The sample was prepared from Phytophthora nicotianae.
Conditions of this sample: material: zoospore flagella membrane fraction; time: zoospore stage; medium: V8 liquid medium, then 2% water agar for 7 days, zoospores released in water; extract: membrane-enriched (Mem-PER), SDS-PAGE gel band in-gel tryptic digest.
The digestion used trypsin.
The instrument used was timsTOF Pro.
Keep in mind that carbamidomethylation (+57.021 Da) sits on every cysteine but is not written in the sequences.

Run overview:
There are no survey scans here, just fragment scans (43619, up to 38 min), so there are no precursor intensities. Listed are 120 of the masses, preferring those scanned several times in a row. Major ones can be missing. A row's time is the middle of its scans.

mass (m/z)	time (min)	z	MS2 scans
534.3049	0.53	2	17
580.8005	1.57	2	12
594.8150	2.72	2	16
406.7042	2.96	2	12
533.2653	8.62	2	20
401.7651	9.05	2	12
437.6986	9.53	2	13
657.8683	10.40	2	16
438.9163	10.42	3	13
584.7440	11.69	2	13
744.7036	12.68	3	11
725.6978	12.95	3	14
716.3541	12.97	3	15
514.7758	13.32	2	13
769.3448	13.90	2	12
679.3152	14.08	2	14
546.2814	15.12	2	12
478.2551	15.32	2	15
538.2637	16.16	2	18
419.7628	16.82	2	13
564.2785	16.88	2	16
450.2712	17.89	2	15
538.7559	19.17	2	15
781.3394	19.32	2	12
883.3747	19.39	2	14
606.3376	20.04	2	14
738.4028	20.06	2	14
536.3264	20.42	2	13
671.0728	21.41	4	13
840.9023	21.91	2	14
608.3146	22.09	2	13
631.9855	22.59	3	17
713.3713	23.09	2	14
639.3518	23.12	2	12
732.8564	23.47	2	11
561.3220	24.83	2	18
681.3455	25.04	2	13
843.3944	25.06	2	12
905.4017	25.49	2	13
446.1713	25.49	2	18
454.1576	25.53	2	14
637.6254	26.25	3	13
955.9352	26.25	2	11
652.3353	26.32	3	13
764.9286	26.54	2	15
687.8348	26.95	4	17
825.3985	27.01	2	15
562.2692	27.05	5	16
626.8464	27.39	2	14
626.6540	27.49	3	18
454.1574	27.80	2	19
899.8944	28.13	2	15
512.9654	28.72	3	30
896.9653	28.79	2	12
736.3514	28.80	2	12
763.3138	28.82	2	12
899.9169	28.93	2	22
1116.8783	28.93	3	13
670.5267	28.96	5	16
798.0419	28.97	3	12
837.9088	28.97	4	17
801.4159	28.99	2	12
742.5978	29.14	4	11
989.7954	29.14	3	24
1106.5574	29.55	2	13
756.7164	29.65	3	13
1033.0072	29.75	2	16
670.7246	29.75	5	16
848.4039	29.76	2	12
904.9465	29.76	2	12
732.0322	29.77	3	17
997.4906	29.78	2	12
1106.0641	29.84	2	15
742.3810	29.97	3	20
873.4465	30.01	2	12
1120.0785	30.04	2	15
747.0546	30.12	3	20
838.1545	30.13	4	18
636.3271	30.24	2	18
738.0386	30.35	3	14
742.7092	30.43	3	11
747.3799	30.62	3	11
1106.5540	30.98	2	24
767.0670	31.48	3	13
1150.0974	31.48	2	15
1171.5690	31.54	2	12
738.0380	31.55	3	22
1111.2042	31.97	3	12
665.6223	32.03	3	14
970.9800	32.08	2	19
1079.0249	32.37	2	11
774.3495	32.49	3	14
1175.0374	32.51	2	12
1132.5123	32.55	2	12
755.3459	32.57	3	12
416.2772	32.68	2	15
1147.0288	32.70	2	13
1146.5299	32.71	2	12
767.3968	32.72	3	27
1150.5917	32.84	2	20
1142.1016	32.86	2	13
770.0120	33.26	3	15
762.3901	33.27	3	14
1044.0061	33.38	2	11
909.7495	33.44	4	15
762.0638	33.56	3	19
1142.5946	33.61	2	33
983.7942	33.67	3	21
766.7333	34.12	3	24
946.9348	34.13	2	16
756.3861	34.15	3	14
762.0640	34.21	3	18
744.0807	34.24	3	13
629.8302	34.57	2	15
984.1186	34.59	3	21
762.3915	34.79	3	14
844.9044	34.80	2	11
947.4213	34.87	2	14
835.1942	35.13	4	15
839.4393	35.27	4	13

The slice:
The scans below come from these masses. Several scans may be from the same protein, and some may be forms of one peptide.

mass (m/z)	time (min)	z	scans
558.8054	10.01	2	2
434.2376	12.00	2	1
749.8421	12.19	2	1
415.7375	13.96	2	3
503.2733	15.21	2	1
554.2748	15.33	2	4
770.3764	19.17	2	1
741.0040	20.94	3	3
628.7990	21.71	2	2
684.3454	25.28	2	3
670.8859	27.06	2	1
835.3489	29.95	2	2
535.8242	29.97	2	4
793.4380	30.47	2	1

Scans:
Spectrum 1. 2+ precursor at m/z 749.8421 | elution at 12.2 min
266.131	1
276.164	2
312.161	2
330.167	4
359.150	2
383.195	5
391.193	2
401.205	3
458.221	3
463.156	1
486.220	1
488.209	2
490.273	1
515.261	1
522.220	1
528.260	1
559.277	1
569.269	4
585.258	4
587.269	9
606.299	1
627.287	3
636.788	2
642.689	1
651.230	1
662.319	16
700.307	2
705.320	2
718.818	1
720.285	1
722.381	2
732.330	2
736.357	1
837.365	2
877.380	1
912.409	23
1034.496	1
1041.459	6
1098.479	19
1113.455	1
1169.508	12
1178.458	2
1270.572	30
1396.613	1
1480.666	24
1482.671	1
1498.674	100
Putative peptide: VETAGEYSGDVDTR (99%)
Source protein: Transmembrane protein (L917_02726, W2LSV0)
Fragment matches: 1498.674 = prec+; 1270.572 = y12+; 912.409 = y8+; 1098.479 = y10+; 662.319 = y6+; 1169.508 = y11+; 587.269 = b6+; 1041.459 = y9+; 383.195 = b4-H2O+; 330.167 = b3+; 585.258 = y11++; 401.205 = b4+; 458.221 = b5+; 837.365 = b8+; 276.164 = y2+; 700.307 = y13++; 312.161 = b3-H2O+; 732.330 = b7-H2O+; 391.193 = y3+; 559.277 = a6+

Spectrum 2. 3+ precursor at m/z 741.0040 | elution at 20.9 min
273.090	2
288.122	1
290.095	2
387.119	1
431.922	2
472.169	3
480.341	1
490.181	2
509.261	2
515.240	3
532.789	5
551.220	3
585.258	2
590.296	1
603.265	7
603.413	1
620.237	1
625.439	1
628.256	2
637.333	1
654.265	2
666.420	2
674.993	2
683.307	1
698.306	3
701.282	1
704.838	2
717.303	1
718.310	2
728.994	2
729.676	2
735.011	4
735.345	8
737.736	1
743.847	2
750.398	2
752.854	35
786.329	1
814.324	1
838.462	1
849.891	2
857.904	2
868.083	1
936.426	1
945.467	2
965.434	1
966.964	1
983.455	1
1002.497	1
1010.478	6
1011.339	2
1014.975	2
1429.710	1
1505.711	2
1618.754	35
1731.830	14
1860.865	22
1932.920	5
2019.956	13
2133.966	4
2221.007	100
Putative peptide: SDSAELNPNDDGKEEGFLQR (90%)
Source protein: Glutamine--fructose-6-phosphate aminotransferase [isomerizing] (L917_13593, W2KPJ5)
Fragment matches: 2221.007 = prec+; 752.854 = y13++; 1618.754 = y14+; 1860.865 = y16+; 1731.830 = y15+; 735.345 = prec-H2O+++ M+1; 603.265 = b6+; 735.011 = prec-H2O+++; 2133.966 = y19+; 472.169 = b5-H2O+; 585.258 = b6-H2O+; 490.181 = b5+; 857.904 = y15-NH3++; 290.095 = b3+; 743.847 = y13-H2O++; 717.303 = b7+

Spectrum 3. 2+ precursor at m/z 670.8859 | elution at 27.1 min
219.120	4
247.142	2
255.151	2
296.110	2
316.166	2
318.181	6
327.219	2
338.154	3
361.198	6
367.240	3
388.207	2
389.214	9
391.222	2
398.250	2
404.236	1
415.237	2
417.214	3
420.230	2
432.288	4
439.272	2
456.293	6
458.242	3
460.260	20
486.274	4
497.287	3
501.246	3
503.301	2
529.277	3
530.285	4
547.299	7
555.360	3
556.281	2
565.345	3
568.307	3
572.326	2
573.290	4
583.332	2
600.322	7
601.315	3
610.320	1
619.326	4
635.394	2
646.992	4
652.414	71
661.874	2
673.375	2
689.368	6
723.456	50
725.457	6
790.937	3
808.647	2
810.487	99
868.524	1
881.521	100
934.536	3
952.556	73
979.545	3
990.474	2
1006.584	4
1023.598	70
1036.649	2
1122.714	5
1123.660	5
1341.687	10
Putative peptide: AFVAAASAPVAPIR (99%)
Source protein: Transmembrane protein (L917_02726, W2LSV0)
Fragment matches: 881.521 = y9+; 810.487 = y8+; 952.556 = y10+; 652.414 = y6+; 1023.598 = y11+; 723.456 = y7+; 460.260 = b5+; 389.214 = b4+; 600.322 = b7-H2O+; 318.181 = b3+; 456.293 = y4+; 689.368 = b8+; 1006.584 = y11-NH3+; 934.536 = y10-H2O+; 555.360 = y5+; 247.142 = FV internal; 503.301 = y11-H2O++; 635.394 = y6-NH3+; 661.874 = prec-H2O++; 439.272 = y4-NH3+

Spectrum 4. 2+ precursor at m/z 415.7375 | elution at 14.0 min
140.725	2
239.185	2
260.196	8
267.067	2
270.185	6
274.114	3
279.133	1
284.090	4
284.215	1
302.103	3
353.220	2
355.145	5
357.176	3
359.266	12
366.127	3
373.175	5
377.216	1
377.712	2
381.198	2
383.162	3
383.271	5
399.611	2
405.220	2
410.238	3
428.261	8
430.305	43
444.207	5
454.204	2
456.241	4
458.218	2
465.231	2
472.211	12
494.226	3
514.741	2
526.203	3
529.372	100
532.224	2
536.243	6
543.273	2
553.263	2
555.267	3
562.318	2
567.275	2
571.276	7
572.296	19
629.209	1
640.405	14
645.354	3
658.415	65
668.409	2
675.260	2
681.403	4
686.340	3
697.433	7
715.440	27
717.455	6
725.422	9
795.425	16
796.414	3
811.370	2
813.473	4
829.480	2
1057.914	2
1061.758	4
Putative peptide: DGEVAVIK (99%)
Source protein: Glutamine--fructose-6-phosphate aminotransferase [isomerizing] (L917_13593, W2KPJ5)
Fragment matches: 529.372 = y5+; 658.415 = y6+; 430.305 = y4+; 715.440 = y7+; 640.405 = y6-H2O+; 472.211 = b5+; 359.266 = y3+; 260.196 = y2+; 571.276 = b6+; 697.433 = y7-H2O+; 270.185 = VAV internal; 284.090 = b3-H2O+; 302.103 = b3+; 357.176 = GEVA internal; 383.162 = b4-H2O+; 454.204 = b5-H2O+; 553.263 = b6-H2O+

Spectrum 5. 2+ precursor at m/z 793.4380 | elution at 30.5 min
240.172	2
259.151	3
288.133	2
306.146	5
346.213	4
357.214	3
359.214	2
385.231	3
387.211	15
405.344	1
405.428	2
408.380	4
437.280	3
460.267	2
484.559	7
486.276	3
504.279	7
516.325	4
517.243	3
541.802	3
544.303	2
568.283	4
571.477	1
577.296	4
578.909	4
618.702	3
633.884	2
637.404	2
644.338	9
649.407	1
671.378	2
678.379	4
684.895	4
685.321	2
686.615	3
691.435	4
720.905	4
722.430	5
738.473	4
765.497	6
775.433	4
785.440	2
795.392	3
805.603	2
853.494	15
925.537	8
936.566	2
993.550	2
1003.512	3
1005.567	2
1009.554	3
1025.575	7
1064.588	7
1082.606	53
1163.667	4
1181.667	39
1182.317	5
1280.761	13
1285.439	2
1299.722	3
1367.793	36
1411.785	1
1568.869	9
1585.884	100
Putative peptide: FASVVGTADSIHLLR (99%)
Source protein: Glutamine--fructose-6-phosphate aminotransferase [isomerizing] (L917_13593, W2KPJ5)
Fragment matches: 1585.884 = prec+; 1082.606 = y10+; 1181.667 = y11+; 853.494 = y7+; 644.338 = b7-H2O+; 1025.575 = y9+; 504.279 = b5+; 1064.588 = y10-H2O+; 306.146 = b3+; 1163.667 = y11-H2O+; 738.473 = y6+; 357.214 = ASVV internal; 541.802 = y10++; 486.276 = b5-H2O+; 288.133 = b3-H2O+; 1411.785 = b14+

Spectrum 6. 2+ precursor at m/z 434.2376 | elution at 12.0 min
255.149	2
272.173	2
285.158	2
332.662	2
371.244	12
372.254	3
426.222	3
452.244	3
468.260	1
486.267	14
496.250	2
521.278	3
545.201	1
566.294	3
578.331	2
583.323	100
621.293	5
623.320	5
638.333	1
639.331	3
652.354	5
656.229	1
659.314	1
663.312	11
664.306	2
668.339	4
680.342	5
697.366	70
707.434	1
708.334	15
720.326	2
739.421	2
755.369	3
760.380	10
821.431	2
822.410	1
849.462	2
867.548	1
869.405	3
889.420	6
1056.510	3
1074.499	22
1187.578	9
Putative peptide: GINPDVPR (99%)
Source protein: Glutamine--fructose-6-phosphate aminotransferase [isomerizing] (L917_13593, W2KPJ5)
Fragment matches: 583.323 = y5+; 697.366 = y6+; 486.267 = y4+; 371.244 = y3+; 680.342 = y6-NH3+; 566.294 = y5-NH3+; 272.173 = y2+; 285.158 = b3+; 255.149 = y2-NH3+; 468.260 = y4-H2O+
Further peaks fit a co-eluting peptide: IIGQEHYDVAR/3 at m/z 434.23, with 623.320 = y5+; 760.380 = y6+; 889.420 = y7+; 1074.499 = y9+

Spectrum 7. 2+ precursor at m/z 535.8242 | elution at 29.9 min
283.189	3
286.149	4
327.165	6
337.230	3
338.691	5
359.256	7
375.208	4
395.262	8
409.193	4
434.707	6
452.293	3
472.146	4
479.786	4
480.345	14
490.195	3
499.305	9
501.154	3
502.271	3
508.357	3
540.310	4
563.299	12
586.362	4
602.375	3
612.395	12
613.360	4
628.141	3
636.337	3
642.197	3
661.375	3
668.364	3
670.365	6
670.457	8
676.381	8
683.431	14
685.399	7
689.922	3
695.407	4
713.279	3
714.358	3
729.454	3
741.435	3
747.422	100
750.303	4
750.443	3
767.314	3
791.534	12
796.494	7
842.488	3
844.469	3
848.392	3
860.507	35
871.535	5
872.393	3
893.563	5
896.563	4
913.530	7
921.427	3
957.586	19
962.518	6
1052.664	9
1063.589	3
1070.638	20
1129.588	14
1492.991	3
Putative peptide: LPIAIGM[Oxidation]ALR (90%)
Source protein: Glutamine--fructose-6-phosphate aminotransferase [isomerizing] (L917_13593, W2KPJ5)
Fragment matches: 747.422 = y7+; 860.507 = y8+; 1070.638 = prec+; 563.299 = y5+; 676.381 = y6+; 395.262 = b4+; 338.691 = y6++; 893.563 = y9-CH4SO+; 508.357 = b5+

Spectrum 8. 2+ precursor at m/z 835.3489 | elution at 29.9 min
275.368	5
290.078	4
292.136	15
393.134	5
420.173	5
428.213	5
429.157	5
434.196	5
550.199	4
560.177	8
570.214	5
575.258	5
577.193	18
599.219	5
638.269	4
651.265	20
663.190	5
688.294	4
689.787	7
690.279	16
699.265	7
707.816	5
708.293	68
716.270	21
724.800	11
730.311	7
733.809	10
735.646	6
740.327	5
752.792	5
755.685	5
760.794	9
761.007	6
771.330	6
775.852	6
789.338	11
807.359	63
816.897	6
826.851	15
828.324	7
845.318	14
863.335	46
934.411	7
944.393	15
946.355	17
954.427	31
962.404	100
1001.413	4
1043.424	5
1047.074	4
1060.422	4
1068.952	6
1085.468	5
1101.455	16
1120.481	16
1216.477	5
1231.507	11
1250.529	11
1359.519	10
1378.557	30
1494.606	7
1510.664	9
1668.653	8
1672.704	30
Putative peptide: ACGPNSEFVGTEECL (90%)
Source protein: Superoxide dismutase copper/zinc binding domain-containing protein (L915_16313, W2G332)
Fragment matches: 962.404 = b9+; 708.293 = y6+; 807.359 = y7+; 863.335 = b8+; 954.427 = y8+; 1378.557 = b13+; 716.270 = b7+; 651.265 = y5+; 1120.481 = b11+; 690.279 = y6-H2O+; 944.393 = b9-H2O+; 292.136 = y2+; 845.318 = b8-H2O+; 1231.507 = b12-H2O+; 789.338 = y7-H2O+; 934.411 = a9+; 429.157 = CGPN internal; 1001.413 = b10-H2O+

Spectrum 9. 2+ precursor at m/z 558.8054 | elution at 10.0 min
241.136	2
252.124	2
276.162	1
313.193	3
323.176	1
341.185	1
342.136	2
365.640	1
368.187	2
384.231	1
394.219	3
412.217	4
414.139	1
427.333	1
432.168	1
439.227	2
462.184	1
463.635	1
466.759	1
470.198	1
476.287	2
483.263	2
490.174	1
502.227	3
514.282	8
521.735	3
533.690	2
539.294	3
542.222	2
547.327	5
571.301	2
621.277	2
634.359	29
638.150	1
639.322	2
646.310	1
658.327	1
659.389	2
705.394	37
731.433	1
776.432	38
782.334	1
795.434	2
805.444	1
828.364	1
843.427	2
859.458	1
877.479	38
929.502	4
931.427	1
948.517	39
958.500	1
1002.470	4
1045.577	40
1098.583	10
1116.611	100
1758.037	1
Putative peptide: APATAASASLTR (99%)
Source protein: V-SNARE coiled-coil homology domain-containing protein (L915_05672, W2H613)
Fragment matches: 1116.611 = prec+; 1045.577 = y11+; 948.517 = y10+; 877.479 = y9+; 776.432 = y8+; 705.394 = y7+; 634.359 = y6+; 514.282 = y11-H2O++; 547.327 = y5+; 412.217 = b5+; 394.219 = b5-H2O+; 483.263 = b6+; 476.287 = y4+; 341.185 = b4+; 859.458 = y9-H2O+; 323.176 = b4-H2O+

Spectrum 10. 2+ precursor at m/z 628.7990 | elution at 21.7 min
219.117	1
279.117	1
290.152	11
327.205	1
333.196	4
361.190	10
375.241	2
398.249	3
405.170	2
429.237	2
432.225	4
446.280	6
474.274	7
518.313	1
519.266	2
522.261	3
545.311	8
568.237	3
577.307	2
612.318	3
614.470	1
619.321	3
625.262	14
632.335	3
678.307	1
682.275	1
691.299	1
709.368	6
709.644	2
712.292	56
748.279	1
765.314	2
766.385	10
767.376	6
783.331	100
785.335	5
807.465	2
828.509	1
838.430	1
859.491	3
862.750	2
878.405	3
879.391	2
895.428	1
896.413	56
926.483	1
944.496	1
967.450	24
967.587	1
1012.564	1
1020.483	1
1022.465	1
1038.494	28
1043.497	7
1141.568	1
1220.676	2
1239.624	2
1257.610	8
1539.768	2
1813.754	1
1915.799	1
Putative peptide: AFAAIASGYDDR (99%)
Source protein: V-SNARE coiled-coil homology domain-containing protein (L915_05672, W2H613)
Fragment matches: 783.331 = y7+; 896.413 = y8+; 712.292 = y6+; 1038.494 = y10+; 967.450 = b10+; 625.262 = y5+; 290.152 = b3+; 361.190 = b4+; 545.311 = b6+; 474.274 = b5+; 446.280 = a5+; 333.196 = a4+; 568.237 = y4+; 632.335 = b7+; 878.405 = y8-H2O+; 765.314 = y7-H2O+; 879.391 = y8-NH3+; 405.170 = y3+; 327.205 = AAIA internal; 219.117 = b2+; 1020.483 = y10-H2O+

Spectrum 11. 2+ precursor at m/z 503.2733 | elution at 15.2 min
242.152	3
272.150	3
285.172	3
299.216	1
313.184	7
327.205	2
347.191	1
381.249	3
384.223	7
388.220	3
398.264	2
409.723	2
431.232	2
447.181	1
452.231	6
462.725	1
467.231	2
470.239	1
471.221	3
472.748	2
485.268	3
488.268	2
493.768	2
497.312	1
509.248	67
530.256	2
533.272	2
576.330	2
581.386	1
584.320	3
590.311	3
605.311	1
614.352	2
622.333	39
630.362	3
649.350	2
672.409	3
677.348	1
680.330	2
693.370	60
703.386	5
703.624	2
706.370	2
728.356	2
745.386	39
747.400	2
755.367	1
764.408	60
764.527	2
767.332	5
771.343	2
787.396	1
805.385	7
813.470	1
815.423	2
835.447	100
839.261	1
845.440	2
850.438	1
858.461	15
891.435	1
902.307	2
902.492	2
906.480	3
Putative peptide: AVAAALGYGGR (90%)
Source protein: Glutamine--fructose-6-phosphate aminotransferase [isomerizing] (L917_13593, W2KPJ5)
Fragment matches: 835.447 = y9+; 509.248 = y5+; 693.370 = y7+; 764.408 = y8+; 622.333 = y6+; 384.223 = b5+; 313.184 = b4+; 452.231 = y4+; 242.152 = b3+; 327.205 = AAAL internal; 605.311 = y6-NH3+; 347.191 = y7++; 497.312 = b6+

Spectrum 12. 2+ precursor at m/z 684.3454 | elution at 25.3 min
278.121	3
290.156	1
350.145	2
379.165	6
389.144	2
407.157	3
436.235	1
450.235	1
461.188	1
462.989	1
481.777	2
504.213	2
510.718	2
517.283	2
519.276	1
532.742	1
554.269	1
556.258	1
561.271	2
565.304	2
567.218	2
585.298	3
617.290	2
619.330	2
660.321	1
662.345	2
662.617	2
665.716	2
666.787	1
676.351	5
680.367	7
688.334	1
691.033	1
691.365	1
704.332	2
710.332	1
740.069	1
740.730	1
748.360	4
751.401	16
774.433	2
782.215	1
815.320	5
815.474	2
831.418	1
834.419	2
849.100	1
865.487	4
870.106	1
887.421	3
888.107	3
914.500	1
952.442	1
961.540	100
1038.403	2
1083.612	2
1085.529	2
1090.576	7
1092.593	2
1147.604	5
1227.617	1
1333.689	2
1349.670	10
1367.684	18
Putative peptide: GYGEPIAYEGALK (99%)
Source protein: Glutamine--fructose-6-phosphate aminotransferase [isomerizing] (L917_13593, W2KPJ5)
Fragment matches: 961.540 = y9+; 1367.684 = prec+; 751.401 = y7+; 1090.576 = y10+; 680.367 = y6+; 379.165 = a4+; 1147.604 = y11+; 407.157 = b4+; 389.144 = b4-H2O+; 565.304 = y11-H2O++; 662.345 = y6-H2O+; 617.290 = b6+; 504.213 = b5+; 688.334 = b7+

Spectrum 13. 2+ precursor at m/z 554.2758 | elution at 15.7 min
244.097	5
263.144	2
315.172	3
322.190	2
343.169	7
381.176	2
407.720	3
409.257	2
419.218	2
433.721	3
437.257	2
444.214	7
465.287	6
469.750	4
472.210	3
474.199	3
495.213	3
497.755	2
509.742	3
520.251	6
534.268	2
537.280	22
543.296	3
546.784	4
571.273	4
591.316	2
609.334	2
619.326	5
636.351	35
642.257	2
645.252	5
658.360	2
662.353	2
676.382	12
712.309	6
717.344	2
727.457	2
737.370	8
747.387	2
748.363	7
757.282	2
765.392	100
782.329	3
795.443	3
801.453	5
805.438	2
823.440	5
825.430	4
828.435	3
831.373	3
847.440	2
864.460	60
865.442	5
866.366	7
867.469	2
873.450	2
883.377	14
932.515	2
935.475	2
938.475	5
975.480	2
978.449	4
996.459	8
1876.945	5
Putative peptide: GGEVEVNTFR (99%)
Source protein: V-SNARE coiled-coil homology domain-containing protein (L915_05672, W2H613)
Fragment matches: 765.392 = y6+; 864.460 = y7+; 636.351 = y5+; 537.280 = y4+; 748.363 = y6-NH3+; 444.214 = a5+; 343.169 = b4+; 520.251 = y4-NH3+; 244.097 = b3+; 619.326 = y5-NH3+; 571.273 = b6+; 472.210 = b5+; 747.387 = y6-H2O+; 322.190 = y2+; 975.480 = y8-H2O+; 847.440 = y7-NH3+

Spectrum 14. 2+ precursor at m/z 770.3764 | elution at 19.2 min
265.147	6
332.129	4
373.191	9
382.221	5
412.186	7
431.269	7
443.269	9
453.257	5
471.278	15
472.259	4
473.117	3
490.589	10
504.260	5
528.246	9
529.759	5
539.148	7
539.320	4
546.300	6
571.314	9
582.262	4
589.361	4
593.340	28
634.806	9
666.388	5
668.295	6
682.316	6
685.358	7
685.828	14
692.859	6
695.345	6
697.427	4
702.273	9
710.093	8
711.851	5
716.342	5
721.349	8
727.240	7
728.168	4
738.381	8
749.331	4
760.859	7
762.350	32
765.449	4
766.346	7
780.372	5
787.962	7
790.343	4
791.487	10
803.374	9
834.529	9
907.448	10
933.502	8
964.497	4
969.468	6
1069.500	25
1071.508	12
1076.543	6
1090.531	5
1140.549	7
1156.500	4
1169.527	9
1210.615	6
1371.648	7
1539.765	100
Putative peptide: unknown

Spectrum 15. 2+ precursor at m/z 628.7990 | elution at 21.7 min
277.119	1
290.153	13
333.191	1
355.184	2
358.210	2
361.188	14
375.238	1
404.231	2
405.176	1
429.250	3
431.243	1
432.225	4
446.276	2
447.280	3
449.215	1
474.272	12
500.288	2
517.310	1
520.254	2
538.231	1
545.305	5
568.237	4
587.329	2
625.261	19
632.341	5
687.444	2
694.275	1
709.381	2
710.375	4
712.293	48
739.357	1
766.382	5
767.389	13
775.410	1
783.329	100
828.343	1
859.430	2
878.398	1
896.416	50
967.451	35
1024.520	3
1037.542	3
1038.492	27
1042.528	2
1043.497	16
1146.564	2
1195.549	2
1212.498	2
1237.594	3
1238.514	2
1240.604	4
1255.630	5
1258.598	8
The same precursor as scan 10 and at about the same time. The peaks in common include that scan's b10+, y3+, y4+, y5+, y6+, y7+, y8+ and y10+.
Putative peptide: AFAAIASGYDDR (99%)
Source protein: V-SNARE coiled-coil homology domain-containing protein (L915_05672, W2H613)
Fragment matches: 783.329 = y7+; 896.416 = y8+; 712.293 = y6+; 967.451 = b10+; 1038.492 = y10+; 625.261 = y5+; 361.188 = b4+; 290.153 = b3+; 474.272 = b5+; 632.341 = b7+; 545.305 = b6+; 568.237 = y4+; 446.276 = a5+; 333.191 = a4+; 405.176 = y3+; 878.398 = y8-H2O+; 694.275 = y6-H2O+

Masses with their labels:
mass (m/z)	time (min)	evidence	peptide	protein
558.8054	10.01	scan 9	APATAASASLTR	V-SNARE coiled-coil homology domain-containing protein (W2H613)
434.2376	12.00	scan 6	GINPDVPR	Glutamine--fructose-6-phosphate aminotransferase [isomerizing] (W2KPJ5)
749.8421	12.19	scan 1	VETAGEYSGDVDTR	Transmembrane protein (W2LSV0)
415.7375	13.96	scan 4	DGEVAVIK	Glutamine--fructose-6-phosphate aminotransferase [isomerizing] (W2KPJ5)
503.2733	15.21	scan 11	AVAAALGYGGR	Glutamine--fructose-6-phosphate aminotransferase [isomerizing] (W2KPJ5)
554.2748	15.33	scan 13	GGEVEVNTFR	V-SNARE coiled-coil homology domain-containing protein (W2H613)
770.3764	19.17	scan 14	unlabelled	-
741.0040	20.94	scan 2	SDSAELNPNDDGKEEGFLQR	Glutamine--fructose-6-phosphate aminotransferase [isomerizing] (W2KPJ5)
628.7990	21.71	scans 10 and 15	AFAAIASGYDDR	V-SNARE coiled-coil homology domain-containing protein (W2H613)
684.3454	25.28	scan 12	GYGEPIAYEGALK	Glutamine--fructose-6-phosphate aminotransferase [isomerizing] (W2KPJ5)
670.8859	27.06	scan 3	AFVAAASAPVAPIR	Transmembrane protein (W2LSV0)
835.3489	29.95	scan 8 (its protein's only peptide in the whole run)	ACGPNSEFVGTEECL	Superoxide dismutase copper/zinc binding domain-containing protein (W2G332) (rests on one peptide)
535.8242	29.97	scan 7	LPIAIGM[Oxidation]ALR	Glutamine--fructose-6-phosphate aminotransferase [isomerizing] (W2KPJ5)
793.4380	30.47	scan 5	FASVVGTADSIHLLR	Glutamine--fructose-6-phosphate aminotransferase [isomerizing] (W2KPJ5)

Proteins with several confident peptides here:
- Scans 1 and 3: 2 peptides of Transmembrane protein (L917_02726, W2LSV0). These scans cover residues 230-243 and 277-290 of its 320 residues.
- Scans 2, 4, 5, 6, 7, 11 and 12: 7 peptides of Glutamine--fructose-6-phosphate aminotransferase [isomerizing] (L917_13593, W2KPJ5). These scans cover residues 117-131, 285-312, 347-357, 528-537, 561-573 and 685-692 of its 701 residues.
- Scans 9, 10, 13 and 15: 3 peptides of V-SNARE coiled-coil homology domain-containing protein (L915_05672, W2H613). These scans cover residues 2-13, 44-53 and 142-153 of its 632 residues.